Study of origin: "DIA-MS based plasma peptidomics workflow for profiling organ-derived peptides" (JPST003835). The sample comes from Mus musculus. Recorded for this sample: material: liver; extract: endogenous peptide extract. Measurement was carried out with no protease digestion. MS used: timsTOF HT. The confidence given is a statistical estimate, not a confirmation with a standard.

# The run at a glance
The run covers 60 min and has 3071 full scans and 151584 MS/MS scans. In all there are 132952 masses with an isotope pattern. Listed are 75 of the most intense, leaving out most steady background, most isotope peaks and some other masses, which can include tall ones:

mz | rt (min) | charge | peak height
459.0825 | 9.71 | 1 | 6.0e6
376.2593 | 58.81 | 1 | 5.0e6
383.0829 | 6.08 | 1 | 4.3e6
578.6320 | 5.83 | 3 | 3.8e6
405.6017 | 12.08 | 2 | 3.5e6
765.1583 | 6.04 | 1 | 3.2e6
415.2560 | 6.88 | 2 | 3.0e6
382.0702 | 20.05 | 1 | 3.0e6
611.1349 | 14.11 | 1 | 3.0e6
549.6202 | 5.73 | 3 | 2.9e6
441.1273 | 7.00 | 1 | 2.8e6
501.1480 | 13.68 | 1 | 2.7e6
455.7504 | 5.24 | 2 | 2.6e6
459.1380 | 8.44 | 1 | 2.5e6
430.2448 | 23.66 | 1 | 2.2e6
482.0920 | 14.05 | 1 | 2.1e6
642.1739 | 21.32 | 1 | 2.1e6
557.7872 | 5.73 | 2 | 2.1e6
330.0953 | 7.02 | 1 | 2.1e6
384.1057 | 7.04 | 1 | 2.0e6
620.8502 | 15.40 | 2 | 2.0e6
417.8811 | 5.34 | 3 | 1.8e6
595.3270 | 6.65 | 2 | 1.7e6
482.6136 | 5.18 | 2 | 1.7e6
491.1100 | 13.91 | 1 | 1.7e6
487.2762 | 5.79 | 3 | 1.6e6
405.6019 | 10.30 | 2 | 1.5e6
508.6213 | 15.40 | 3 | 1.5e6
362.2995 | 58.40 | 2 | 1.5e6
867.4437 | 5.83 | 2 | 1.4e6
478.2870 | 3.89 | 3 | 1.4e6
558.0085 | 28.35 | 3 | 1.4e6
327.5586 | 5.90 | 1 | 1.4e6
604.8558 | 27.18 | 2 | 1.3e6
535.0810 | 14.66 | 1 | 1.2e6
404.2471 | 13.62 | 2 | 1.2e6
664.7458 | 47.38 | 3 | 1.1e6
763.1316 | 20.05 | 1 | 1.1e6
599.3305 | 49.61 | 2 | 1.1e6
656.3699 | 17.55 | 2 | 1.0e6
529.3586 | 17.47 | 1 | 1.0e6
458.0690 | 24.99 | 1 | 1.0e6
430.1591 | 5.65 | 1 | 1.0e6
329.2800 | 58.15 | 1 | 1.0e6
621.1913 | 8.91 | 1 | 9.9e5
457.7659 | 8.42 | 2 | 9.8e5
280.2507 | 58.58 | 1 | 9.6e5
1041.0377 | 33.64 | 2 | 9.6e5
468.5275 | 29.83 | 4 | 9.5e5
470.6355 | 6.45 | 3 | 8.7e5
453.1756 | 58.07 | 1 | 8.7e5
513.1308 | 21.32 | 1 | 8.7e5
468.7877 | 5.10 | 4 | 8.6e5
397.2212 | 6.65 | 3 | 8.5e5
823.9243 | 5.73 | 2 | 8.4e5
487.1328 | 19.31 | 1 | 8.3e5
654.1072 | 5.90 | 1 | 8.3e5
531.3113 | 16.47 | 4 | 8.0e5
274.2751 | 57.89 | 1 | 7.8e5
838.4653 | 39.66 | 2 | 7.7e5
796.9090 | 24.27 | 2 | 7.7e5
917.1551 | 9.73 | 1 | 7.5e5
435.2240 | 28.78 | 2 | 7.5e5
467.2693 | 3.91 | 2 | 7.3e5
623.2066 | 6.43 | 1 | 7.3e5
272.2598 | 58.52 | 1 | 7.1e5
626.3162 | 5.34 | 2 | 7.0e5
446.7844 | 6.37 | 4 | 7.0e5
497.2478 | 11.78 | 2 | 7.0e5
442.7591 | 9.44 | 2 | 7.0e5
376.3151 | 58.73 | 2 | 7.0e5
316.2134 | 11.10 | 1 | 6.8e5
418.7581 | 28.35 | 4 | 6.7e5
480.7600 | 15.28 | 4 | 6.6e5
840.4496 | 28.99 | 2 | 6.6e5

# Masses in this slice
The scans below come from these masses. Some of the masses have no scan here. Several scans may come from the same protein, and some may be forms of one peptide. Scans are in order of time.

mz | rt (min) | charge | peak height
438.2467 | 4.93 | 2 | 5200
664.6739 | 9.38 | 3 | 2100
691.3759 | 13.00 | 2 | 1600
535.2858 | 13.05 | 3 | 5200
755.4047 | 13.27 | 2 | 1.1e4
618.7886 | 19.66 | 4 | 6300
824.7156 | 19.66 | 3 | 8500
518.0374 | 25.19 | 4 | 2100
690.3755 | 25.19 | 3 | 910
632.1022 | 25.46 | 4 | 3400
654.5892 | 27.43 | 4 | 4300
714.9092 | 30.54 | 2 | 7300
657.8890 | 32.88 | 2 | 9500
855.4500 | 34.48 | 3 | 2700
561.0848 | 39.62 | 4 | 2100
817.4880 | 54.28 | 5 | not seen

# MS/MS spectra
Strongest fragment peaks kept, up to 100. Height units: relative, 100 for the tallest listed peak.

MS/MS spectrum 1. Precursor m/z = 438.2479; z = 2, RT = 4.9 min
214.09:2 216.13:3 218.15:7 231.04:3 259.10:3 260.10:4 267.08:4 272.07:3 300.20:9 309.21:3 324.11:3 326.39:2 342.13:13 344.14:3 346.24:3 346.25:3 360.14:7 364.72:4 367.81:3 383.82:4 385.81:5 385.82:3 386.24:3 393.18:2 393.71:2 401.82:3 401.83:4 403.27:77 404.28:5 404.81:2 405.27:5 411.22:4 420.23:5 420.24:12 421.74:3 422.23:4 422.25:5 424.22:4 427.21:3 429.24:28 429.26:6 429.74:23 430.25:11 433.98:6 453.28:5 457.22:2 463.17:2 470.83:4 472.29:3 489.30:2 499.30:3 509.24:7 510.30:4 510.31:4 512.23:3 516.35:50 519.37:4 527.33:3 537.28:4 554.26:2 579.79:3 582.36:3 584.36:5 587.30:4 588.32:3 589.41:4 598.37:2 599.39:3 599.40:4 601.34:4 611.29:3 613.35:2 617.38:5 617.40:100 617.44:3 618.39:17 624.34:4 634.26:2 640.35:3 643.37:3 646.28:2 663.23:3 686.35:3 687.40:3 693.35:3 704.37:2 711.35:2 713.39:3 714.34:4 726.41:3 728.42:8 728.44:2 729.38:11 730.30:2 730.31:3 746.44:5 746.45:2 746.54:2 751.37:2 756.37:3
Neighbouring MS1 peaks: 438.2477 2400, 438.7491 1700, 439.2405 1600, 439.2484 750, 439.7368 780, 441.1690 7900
Putative IDs:
* EETIGKAK [99%]
Protein: Alpha-aminoadipic semialdehyde dehydrogenase (Aldh7a1, Q9DBF1)
Peaks accounted for: 218.15 -> y2; 346.24 -> y3; 403.27 -> y4; 516.35 -> y5; 617.40 -> y6; 309.21 -> y6++; 746.44 -> y7; 259.10 -> b2; 360.14 -> b3; 729.38 -> b7; 386.24 -> y4-NH3; 599.39 -> y6-H2O; 300.20 -> y6-H2O++; 728.42 -> y7-H2O; 364.72 -> y7-H2O++; 342.13 -> b3-H2O; 512.23 -> b5-H2O; 429.24 -> precursor-H2O++; 429.74 -> precursor-NH3++

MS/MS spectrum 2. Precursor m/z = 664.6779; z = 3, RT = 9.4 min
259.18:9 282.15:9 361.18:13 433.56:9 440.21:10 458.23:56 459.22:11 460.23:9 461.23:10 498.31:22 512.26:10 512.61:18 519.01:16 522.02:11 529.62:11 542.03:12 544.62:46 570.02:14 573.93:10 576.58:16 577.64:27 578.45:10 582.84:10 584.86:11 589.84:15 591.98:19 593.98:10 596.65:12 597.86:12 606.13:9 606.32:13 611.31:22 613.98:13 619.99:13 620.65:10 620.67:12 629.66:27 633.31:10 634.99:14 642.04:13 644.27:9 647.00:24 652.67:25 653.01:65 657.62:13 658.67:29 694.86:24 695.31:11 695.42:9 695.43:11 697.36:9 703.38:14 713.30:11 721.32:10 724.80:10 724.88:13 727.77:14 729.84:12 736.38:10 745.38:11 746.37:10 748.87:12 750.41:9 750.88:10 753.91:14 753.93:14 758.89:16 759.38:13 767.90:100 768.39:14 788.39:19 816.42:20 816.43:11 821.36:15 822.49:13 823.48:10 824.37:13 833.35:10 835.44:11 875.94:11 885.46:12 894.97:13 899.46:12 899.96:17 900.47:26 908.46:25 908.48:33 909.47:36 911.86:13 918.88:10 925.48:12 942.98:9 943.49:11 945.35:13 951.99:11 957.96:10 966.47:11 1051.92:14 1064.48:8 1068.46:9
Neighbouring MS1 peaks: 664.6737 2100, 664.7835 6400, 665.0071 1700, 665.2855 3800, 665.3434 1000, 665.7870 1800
Putative IDs:
* AAVQKPVQPKQDDEPPSSA [99%]
Protein: Small ribosomal subunit protein uS15m (Mrps15, Q9DC71)
Peaks accounted for: 361.18 -> y4; 458.23 -> y5; 875.94 -> y16++; 925.48 -> y17++; 498.31 -> b5; 822.49 -> b8; 703.38 -> b13++; 767.90 -> b14++; 816.42 -> b15++; 908.46 -> b17++; 951.99 -> b18++; 694.86 -> b13-NH3++; 758.89 -> b14-H2O++; 759.38 -> b14-NH3++; 899.46 -> b17-H2O++; 899.96 -> b17-NH3++; 942.98 -> b18-H2O++; 658.67 -> precursor-H2O+++; 282.15 -> internal PPS; 900.47 -> b17-NH3++ 13C

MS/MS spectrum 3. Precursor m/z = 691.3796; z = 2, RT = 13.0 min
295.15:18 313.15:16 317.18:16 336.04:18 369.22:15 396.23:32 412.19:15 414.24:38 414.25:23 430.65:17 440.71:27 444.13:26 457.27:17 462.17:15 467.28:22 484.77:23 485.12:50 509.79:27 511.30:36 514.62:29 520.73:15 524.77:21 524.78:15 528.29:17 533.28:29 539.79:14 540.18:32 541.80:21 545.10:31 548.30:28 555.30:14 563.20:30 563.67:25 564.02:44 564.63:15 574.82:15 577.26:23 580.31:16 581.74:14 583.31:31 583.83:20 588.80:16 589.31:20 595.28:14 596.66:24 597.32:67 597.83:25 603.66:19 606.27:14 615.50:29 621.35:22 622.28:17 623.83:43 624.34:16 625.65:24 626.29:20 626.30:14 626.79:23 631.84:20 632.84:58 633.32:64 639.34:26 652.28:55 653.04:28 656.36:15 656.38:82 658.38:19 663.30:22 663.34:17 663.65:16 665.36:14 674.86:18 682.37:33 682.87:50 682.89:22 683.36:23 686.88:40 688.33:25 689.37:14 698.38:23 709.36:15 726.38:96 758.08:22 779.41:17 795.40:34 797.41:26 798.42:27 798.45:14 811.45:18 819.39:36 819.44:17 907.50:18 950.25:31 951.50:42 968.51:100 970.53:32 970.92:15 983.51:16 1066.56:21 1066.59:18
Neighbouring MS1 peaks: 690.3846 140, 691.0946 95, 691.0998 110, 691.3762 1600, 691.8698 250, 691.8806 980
Putative IDs:
* QAAKSVAPTNPQAV [99%]
Protein: Large ribosomal subunit protein bL9m (Mrpl9, Q99N94)
Peaks accounted for: 317.18 -> y3; 414.24 -> y4; 726.38 -> y7; 797.41 -> y8; 983.51 -> y10; 656.36 -> b7; 968.51 -> b10; 484.77 -> b10++; 533.28 -> b11++; 597.32 -> b12++; 632.84 -> b13++; 396.23 -> y4-H2O; 779.41 -> y8-H2O; 583.31 -> y12-NH3++; 639.34 -> b7-NH3; 951.50 -> b10-NH3; 524.77 -> b11-NH3++; 588.80 -> b12-NH3++; 623.83 -> b13-H2O++; 682.37 -> precursor-H2O++; 682.87 -> precursor-NH3++; 313.15 -> internal PTN

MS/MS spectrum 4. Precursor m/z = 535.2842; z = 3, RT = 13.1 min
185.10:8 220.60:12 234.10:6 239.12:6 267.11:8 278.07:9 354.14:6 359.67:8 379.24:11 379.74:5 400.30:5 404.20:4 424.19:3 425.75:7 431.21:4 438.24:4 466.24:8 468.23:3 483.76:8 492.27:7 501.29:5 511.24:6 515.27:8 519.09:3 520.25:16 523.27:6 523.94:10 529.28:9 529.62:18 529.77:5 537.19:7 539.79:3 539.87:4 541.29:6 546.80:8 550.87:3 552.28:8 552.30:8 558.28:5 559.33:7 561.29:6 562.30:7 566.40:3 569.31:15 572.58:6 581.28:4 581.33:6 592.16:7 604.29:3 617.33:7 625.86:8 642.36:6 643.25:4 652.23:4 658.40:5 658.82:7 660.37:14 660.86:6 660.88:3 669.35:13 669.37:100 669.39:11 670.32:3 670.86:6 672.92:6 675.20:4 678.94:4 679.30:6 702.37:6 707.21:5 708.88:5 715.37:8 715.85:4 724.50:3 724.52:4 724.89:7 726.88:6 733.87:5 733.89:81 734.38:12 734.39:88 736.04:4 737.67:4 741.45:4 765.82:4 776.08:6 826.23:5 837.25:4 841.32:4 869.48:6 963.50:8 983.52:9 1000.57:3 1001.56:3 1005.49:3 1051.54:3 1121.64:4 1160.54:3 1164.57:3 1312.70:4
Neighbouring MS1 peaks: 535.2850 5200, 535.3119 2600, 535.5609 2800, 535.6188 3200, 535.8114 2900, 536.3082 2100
Putative IDs:
* HESIHNEVVDRLR [99%]
Protein: Alpha-aminoadipic semialdehyde dehydrogenase (Aldh7a1, Q9DBF1)
Peaks accounted for: 559.33 -> y4; 658.40 -> y5; 379.24 -> y6++; 1000.57 -> y8; 569.31 -> y9++; 625.86 -> y10++; 669.37 -> y11++; 733.89 -> y12++; 267.11 -> b2; 354.14 -> b3; 604.29 -> b5; 359.67 -> b6++; 424.19 -> b7++; 1160.54 -> b10; 658.82 -> b11++; 715.37 -> b12++; 869.48 -> y7-NH3; 983.52 -> y8-NH3; 492.27 -> y8-NH3++; 617.33 -> y10-NH3++; 660.37 -> y11-H2O++; 660.86 -> y11-NH3++; 724.89 -> y12-H2O++; 239.12 -> a2; 529.28 -> precursor-H2O+++; 734.39 -> y12++ 13C

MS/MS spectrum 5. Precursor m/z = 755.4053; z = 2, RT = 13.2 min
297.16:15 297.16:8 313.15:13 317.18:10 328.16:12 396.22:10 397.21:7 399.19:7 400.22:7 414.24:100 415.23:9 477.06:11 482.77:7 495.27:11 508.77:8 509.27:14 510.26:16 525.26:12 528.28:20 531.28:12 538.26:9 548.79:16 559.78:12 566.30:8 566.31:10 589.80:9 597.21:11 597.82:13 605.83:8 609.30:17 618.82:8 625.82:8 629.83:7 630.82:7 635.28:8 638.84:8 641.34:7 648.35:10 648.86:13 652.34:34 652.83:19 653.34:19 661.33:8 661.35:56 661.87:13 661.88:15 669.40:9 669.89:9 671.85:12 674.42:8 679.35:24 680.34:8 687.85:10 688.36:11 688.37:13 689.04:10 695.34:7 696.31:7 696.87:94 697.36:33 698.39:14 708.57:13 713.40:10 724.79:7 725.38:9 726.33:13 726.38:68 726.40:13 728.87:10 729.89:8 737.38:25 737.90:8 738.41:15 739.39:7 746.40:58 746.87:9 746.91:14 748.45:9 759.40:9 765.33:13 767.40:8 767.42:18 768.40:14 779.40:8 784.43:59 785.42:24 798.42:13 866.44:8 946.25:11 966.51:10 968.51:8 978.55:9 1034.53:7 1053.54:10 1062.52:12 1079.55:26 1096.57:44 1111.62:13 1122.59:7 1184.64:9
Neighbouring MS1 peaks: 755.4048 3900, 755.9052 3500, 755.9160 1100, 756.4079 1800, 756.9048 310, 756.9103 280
Relative to scan 3, this peptide measures about 128.05 Da heavier. Recurring here: scan 3's y3, y4 and y7. Moved by the same mass, divided by the ion's charge: scan 3's b10 to 1096.57 (b11 here), b10++ to 548.79 (b11++ here), b12++ to 661.35 (b13++ here), b13++ to 696.87 (b14++ here).
Putative IDs:
* QQAAKSVAPTNPQAV [99%]
Protein: Large ribosomal subunit protein bL9m (Mrpl9, Q99N94)
Peaks accounted for: 317.18 -> y3; 414.24 -> y4; 528.28 -> y5; 726.38 -> y7; 1111.62 -> y11; 328.16 -> b3; 713.40 -> b7; 784.43 -> b8; 1096.57 -> b11; 548.79 -> b11++; 661.35 -> b13++; 696.87 -> b14++; 396.22 -> y4-H2O; 397.21 -> y4-NH3; 767.40 -> b8-NH3; 482.77 -> b10-H2O++; 1079.55 -> b11-NH3; 652.34 -> b13-H2O++; 652.83 -> b13-NH3++; 688.36 -> b14-NH3++; 746.40 -> precursor-H2O++; 297.16 -> internal PQA; 313.15 -> internal PTN; 538.26 -> internal PTNPQ; 609.30 -> internal PTNPQA; 653.34 -> b13-NH3++ 13C

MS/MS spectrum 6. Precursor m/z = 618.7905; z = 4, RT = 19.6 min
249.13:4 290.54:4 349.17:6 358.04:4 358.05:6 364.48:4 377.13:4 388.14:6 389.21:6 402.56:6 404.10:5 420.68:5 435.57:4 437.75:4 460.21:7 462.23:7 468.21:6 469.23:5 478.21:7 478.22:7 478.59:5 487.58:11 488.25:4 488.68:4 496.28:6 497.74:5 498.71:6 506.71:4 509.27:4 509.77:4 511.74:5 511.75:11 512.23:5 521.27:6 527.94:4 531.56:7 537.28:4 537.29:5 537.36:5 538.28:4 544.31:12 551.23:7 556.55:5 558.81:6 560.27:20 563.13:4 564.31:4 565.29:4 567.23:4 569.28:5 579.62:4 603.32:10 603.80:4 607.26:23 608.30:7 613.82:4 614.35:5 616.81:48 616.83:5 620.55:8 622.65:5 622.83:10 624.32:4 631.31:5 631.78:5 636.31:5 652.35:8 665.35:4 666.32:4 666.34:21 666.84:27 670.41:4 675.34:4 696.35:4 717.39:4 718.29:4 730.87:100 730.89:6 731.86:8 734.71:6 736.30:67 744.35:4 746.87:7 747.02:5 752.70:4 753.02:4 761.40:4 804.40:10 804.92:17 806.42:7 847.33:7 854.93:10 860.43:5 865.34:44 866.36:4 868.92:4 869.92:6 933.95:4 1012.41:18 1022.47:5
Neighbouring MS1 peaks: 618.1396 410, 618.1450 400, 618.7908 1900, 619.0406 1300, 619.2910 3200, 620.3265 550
Putative IDs:
* SEGAQANRHAPLVEFEEEESDK [99%]
Protein: Methylcrotonoyl-CoA carboxylase subunit alpha, mitochondrial (Mccc1, Q99MR8)
Peaks accounted for: 349.17 -> y3; 478.21 -> y4; 607.26 -> y5; 736.30 -> y6; 865.34 -> y7; 1012.41 -> y8; 506.71 -> y8++; 752.70 -> y20+++; 1022.47 -> b10; 511.74 -> b10++; 560.27 -> b11++; 616.81 -> b12++; 666.34 -> b13++; 730.87 -> b14++; 487.58 -> b14+++; 804.40 -> b15++; 868.92 -> b16++; 579.62 -> b16+++; 460.21 -> y4-H2O; 718.29 -> y6-H2O; 847.33 -> y7-H2O; 608.30 -> b12-NH3++; 388.14 -> internal EEE; 666.84 -> b13++ 13C

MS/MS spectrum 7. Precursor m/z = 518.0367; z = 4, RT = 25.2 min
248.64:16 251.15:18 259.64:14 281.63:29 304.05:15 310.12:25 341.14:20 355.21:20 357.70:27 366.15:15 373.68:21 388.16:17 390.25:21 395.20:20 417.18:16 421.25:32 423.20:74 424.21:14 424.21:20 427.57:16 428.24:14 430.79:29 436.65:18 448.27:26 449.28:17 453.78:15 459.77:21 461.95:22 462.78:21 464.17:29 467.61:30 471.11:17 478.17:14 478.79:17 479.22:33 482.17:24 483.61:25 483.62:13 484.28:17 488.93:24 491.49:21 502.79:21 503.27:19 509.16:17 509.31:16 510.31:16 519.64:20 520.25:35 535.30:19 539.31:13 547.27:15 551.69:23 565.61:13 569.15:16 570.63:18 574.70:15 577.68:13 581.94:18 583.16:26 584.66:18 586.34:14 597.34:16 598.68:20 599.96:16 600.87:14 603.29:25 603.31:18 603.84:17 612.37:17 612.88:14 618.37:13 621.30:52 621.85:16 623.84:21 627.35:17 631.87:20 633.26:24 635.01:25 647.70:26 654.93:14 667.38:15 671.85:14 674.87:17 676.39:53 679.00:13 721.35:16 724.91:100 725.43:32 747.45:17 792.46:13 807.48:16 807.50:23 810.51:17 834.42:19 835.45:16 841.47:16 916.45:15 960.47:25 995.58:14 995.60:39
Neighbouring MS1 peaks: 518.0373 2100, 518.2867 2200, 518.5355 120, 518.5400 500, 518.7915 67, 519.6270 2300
Putative IDs:
* GDHIPTPQDLPQRKPSLVA [90%]
Protein: cAMP-regulated phosphoprotein 19 (Arpp19, P56212)
Peaks accounted for: 995.60 -> y9; 612.37 -> y11++; 676.39 -> y12++; 724.91 -> y13++; 483.61 -> y13+++; 310.12 -> b3; 423.20 -> b4; 520.25 -> b5; 621.30 -> b6; 603.84 -> y11-NH3++; 667.38 -> y12-H2O++; 603.29 -> b6-H2O; 395.20 -> a4

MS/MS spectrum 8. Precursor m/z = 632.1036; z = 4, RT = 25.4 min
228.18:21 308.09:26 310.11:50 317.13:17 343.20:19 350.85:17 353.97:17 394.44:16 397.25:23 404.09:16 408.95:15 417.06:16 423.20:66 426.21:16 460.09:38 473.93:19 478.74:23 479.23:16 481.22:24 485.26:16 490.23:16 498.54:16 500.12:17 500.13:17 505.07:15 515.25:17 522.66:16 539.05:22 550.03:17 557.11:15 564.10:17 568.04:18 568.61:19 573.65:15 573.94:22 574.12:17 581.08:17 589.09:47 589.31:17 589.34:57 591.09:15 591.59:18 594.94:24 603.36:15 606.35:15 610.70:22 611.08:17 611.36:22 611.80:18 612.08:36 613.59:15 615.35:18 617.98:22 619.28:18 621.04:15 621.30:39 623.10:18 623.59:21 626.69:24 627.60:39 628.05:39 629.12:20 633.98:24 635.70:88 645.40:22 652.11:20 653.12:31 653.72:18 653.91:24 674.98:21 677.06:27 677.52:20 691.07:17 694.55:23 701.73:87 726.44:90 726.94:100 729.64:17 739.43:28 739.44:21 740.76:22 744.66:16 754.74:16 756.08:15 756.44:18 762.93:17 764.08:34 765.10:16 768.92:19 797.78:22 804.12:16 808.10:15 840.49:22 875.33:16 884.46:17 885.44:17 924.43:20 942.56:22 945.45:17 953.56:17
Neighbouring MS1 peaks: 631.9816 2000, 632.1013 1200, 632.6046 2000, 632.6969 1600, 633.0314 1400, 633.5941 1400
Against scan 7, this peptide measures about 456.27 Da heavier. Recurring here: that scan's b3, b4 and b6. Shifted by that mass, divided by the ion's charge: that scan's y11++ to 840.49 (y16++ here), y13+++ to 635.70 (y18+++ here).
Putative IDs:
* GDHIPTPQDLPQRKPSLVASKLAG [90%]
Protein: cAMP-regulated phosphoprotein 19 (Arpp19, P56212)
Peaks accounted for: 645.40 -> y7; 942.56 -> y10; 726.44 -> y14++; 840.49 -> y16++; 603.36 -> y17+++; 635.70 -> y18+++; 701.73 -> y20+++; 739.43 -> y21+++; 310.11 -> b3; 423.20 -> b4; 621.30 -> b6; 481.22 -> b9++; 884.46 -> b16++; 756.08 -> b21+++; 627.60 -> precursor-H2O++++; 726.94 -> y14++ 13C

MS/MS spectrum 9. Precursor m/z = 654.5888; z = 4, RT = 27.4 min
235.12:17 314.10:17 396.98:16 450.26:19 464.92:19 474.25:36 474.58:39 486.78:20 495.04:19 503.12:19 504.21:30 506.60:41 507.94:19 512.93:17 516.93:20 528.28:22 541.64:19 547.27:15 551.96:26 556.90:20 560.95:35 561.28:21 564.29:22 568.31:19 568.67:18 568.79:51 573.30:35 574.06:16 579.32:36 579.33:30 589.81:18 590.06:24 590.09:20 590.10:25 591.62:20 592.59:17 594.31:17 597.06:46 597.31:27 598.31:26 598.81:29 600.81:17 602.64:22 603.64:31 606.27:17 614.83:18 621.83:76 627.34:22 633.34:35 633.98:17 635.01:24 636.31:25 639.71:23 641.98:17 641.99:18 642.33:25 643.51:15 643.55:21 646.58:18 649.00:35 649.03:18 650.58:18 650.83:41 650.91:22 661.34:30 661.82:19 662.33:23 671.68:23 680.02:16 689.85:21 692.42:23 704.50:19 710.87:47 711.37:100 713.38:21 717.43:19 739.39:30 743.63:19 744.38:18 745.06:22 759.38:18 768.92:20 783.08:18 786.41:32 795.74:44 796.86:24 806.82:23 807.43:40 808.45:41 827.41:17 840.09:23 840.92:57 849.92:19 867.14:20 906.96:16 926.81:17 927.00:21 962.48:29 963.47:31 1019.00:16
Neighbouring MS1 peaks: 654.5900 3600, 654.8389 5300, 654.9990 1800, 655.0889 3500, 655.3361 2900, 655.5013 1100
Putative IDs:
* PEASSPRRTPQNVPYQDLPHLVN [90%]
Protein: Monoglyceride lipase (Mgll, O35678)
Peaks accounted for: 579.32 -> y5; 692.42 -> y6; 807.43 -> y7; 598.31 -> y10++; 744.38 -> y19+++; 840.09 -> y22+++; 661.34 -> b12++; 710.87 -> b13++; 474.25 -> b13+++; 759.38 -> b14++; 506.60 -> b14+++; 840.92 -> b15++; 560.95 -> b15+++; 603.64 -> b16+++; 962.48 -> b17++; 641.98 -> b17+++; 1019.00 -> b18++; 589.81 -> y10-NH3++; 504.21 -> internal PYQD; 474.58 -> b13+++ 13C; 598.81 -> y10++ 13C

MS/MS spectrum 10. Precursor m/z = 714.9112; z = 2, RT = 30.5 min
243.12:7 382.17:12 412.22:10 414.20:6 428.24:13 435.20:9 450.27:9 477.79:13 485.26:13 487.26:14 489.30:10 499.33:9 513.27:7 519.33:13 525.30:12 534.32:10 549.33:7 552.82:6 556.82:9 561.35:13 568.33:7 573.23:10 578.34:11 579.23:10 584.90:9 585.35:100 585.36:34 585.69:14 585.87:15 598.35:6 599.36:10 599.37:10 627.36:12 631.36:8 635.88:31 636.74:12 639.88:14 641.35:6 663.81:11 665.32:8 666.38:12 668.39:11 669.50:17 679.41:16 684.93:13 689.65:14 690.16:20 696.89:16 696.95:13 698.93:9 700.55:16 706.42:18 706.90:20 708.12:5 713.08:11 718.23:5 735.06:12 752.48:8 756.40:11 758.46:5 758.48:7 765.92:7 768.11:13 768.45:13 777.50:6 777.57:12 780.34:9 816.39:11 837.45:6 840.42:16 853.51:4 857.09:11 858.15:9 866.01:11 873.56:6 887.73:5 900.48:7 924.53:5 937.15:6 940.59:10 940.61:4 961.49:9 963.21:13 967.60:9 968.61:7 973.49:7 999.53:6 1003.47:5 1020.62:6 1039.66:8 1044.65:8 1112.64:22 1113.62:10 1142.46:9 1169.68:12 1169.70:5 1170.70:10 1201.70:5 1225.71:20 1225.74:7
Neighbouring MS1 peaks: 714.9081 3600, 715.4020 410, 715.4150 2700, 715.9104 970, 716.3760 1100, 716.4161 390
Putative IDs:
* GTTPGGSITKVLIAN [99%]
Protein: Methylcrotonoyl-CoA carboxylase subunit alpha, mitochondrial (Mccc1, Q99MR8)
Peaks accounted for: 758.48 -> y7; 1169.70 -> y12; 585.35 -> y12++; 635.88 -> y13++; 414.20 -> b5; 900.48 -> b10; 999.53 -> b11; 1112.64 -> b12; 556.82 -> b12++; 1225.71 -> b13; 940.59 -> y9-H2O; 627.36 -> y13-NH3++; 639.88 -> b14-H2O++; 513.27 -> internal PGGSIT

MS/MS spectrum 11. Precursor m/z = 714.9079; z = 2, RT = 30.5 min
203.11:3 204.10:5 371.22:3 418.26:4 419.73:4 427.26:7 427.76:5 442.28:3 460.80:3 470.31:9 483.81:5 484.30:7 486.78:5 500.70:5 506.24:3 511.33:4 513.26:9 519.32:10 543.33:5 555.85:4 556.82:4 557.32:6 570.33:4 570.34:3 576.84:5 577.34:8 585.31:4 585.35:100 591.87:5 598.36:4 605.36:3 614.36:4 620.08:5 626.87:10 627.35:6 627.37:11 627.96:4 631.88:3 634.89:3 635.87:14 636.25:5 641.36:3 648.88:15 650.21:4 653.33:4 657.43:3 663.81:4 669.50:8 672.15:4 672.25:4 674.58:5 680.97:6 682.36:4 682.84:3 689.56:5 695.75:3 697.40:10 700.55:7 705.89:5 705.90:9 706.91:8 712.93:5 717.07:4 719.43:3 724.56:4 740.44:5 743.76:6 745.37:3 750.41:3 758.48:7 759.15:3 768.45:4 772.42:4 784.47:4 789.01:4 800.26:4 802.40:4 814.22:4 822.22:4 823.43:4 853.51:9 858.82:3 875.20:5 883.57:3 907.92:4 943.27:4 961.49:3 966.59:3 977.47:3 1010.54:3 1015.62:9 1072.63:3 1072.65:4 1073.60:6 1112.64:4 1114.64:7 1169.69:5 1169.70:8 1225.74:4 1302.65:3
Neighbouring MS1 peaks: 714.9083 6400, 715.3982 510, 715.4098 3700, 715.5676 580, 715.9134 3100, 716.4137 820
Same precursor as scan 10 and at about the same time. The peaks in common include that scan's b12, b12++, y7, y12, y12++ and y13++.
Putative IDs:
* GTTPGGSITKVLIAN [99%]
Protein: Methylcrotonoyl-CoA carboxylase subunit alpha, mitochondrial (Mccc1, Q99MR8)
Peaks accounted for: 204.10 -> y2; 657.43 -> y6; 758.48 -> y7; 1015.62 -> y10; 1072.65 -> y11; 1169.69 -> y12; 585.35 -> y12++; 635.87 -> y13++; 1112.64 -> b12; 556.82 -> b12++; 648.88 -> b14++; 576.84 -> y12-NH3++; 626.87 -> y13-H2O++; 653.33 -> b8-H2O; 705.90 -> precursor-H2O++

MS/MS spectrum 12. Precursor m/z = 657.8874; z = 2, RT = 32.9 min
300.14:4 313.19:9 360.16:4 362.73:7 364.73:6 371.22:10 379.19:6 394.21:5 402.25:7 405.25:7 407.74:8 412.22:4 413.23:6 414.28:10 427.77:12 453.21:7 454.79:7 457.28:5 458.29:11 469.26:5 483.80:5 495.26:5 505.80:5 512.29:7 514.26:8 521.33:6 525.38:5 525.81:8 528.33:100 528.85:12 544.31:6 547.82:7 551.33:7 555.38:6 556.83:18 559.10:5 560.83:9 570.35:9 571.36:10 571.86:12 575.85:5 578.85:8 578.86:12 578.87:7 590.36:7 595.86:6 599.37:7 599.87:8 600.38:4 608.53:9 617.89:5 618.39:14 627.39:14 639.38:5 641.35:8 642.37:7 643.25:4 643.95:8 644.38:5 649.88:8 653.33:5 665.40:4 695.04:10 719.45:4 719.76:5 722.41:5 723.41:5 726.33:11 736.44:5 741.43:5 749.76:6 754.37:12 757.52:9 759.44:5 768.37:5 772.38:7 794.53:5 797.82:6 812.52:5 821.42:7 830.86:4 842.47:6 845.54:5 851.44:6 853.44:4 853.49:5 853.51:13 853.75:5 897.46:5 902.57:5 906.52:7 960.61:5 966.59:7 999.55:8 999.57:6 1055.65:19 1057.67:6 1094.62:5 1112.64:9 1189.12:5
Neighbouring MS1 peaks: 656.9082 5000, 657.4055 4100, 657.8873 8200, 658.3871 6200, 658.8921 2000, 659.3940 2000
Against scan 11, the neutral mass is about 114.04 Da lighter. Recurring here: that scan's b12 and b12++. Shifted by that mass, divided by the ion's charge: that scan's y12 to 1055.65 (y11 here), y12++ to 528.33 (y11++ here), y13++ to 578.85 (y12++ here).
Putative IDs:
* GTTPGGSITKVLIA [90%]
Protein: Methylcrotonoyl-CoA carboxylase subunit alpha, mitochondrial (Mccc1, Q99MR8)
Peaks accounted for: 757.52 -> y7; 1055.65 -> y11; 528.33 -> y11++; 578.85 -> y12++; 772.38 -> b9; 999.55 -> b11; 1112.64 -> b12; 556.83 -> b12++; 570.35 -> y12-NH3++; 453.21 -> b6-H2O; 653.33 -> b8-H2O; 754.37 -> b9-H2O; 1094.62 -> b12-H2O; 547.82 -> b12-H2O++; 412.22 -> internal PGGSI

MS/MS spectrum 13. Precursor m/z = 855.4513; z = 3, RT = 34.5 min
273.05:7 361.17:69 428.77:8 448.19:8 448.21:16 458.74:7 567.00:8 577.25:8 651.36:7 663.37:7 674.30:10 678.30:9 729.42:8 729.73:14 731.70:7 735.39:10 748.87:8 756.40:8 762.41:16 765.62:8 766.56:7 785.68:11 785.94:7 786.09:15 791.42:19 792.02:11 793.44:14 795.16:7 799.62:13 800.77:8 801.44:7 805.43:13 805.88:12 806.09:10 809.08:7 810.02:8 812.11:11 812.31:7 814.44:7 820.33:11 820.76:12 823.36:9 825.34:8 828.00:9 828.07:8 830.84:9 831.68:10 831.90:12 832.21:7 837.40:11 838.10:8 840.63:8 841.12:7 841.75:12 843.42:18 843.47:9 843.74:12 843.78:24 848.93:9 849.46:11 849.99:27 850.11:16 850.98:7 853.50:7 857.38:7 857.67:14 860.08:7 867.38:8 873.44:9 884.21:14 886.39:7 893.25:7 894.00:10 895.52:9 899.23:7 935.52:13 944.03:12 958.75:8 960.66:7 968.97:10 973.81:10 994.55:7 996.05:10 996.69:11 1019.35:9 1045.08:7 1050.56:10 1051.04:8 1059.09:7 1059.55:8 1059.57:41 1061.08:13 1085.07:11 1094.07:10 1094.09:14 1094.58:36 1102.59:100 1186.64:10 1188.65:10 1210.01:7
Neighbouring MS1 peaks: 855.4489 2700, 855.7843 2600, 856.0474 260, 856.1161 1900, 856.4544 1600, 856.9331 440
Putative IDs:
* QHLTPAERIQVAQLLSTTESPASS [90%]
Protein: Acetyl-CoA carboxylase 2 (Acacb, E9Q4Z2)
Peaks accounted for: 361.17 -> y4; 448.21 -> y5; 577.25 -> y6; 678.30 -> y7; 793.44 -> b14++; 849.99 -> b15++; 944.03 -> b17++; 994.55 -> b18++; 1102.59 -> b20++; 1186.64 -> b22++; 1085.07 -> y21-NH3++; 458.74 -> b8-NH3++; 935.52 -> b17-NH3++; 1050.56 -> b19-NH3++; 1094.07 -> b20-NH3++

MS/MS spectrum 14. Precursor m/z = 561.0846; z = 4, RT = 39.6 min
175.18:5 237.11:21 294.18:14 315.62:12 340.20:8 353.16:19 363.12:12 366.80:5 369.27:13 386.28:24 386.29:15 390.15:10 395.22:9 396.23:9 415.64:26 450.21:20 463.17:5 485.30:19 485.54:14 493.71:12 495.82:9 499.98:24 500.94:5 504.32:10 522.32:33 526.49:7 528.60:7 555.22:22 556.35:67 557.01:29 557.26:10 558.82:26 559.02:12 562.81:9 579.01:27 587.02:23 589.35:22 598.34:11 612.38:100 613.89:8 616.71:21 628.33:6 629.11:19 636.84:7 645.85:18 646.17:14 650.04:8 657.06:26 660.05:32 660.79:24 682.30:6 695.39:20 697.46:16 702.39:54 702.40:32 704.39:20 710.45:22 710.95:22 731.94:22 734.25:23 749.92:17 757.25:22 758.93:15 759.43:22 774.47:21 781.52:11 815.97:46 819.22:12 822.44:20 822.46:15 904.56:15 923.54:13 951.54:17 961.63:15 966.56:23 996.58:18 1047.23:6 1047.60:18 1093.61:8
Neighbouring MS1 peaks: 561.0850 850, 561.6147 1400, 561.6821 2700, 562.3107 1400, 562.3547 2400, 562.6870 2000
Putative IDs:
* RVLDKILIENPKQWLTFK [99%]
Protein: N-acetyltaurine hydrolase (Pter, Q60866)
Peaks accounted for: 294.18 -> y2; 395.22 -> y3; 822.46 -> y6; 1047.60 -> y8; 645.85 -> y10++; 702.39 -> y11++; 758.93 -> y12++; 369.27 -> b3; 612.38 -> b5; 710.45 -> b12++; 774.47 -> b13++; 636.84 -> y10-H2O++; 749.92 -> y12-H2O++; 589.35 -> b10-NH3++; 710.95 -> b12++ 13C; 759.43 -> y12++ 13C

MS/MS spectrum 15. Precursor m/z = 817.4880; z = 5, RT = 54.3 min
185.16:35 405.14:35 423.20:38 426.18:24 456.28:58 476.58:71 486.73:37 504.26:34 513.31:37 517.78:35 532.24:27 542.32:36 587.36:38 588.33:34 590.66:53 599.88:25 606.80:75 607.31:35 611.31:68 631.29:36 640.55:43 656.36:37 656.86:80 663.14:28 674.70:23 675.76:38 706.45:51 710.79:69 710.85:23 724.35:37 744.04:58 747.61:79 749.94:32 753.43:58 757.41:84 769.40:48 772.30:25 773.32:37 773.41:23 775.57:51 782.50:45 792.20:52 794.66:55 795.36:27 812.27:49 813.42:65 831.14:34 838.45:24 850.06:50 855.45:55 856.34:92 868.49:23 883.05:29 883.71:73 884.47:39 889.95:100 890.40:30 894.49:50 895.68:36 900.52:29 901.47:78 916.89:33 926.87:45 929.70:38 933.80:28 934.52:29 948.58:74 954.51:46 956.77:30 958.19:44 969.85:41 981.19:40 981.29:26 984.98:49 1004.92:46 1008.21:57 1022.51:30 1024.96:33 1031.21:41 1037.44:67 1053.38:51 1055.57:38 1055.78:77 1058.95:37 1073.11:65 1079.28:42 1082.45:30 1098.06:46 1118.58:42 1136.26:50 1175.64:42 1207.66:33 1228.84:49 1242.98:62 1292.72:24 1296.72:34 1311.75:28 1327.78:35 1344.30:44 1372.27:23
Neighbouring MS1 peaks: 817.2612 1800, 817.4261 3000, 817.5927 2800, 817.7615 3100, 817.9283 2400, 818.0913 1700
Putative IDs: unknown

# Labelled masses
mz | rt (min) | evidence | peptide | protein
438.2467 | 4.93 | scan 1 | EETIGKAK | Aldh7a1
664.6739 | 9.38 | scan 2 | AAVQKPVQPKQDDEPPSSA | Mrps15
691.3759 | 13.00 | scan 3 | QAAKSVAPTNPQAV | Mrpl9
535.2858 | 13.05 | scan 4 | HESIHNEVVDRLR | Aldh7a1
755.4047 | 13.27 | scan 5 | QQAAKSVAPTNPQAV | Mrpl9
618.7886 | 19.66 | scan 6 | SEGAQANRHAPLVEFEEEESDK | Mccc1
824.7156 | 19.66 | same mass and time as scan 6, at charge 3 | SEGAQANRHAPLVEFEEEESDK | Mccc1
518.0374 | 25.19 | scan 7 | GDHIPTPQDLPQRKPSLVA | Arpp19
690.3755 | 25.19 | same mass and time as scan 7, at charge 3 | GDHIPTPQDLPQRKPSLVA | Arpp19
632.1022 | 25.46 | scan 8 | GDHIPTPQDLPQRKPSLVASKLAG | Arpp19
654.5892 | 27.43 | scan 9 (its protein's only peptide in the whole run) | PEASSPRRTPQNVPYQDLPHLVN | Mgll (rests on one peptide)
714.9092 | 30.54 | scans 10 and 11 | GTTPGGSITKVLIAN | Mccc1
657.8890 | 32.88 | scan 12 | GTTPGGSITKVLIA | Mccc1
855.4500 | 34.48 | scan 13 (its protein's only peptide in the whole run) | QHLTPAERIQVAQLLSTTESPASS | Acacb (rests on one peptide)
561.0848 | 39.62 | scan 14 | RVLDKILIENPKQWLTFK | Pter
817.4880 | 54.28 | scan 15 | unassigned | -

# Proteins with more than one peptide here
- Scans 1 and 4: 2 peptides of Alpha-aminoadipic semialdehyde dehydrogenase (Aldh7a1, Q9DBF1). These scans cover residues 89-96 and 339-351 of its 539 residues.
- Scans 3 and 5: 2 peptides of Large ribosomal subunit protein bL9m (Mrpl9, Q99N94). These scans cover residues 251-265 of its 265 residues.
- Scans 6, 10, 11 and 12: 3 peptides of Methylcrotonoyl-CoA carboxylase subunit alpha, mitochondrial (Mccc1, Q99MR8). These scans cover residues 38-52 and 696-717 of its 717 residues.
- Scans 7 and 8: 2 peptides of cAMP-regulated phosphoprotein 19 (Arpp19, P56212). These scans cover residues 89-112 of its 112 residues.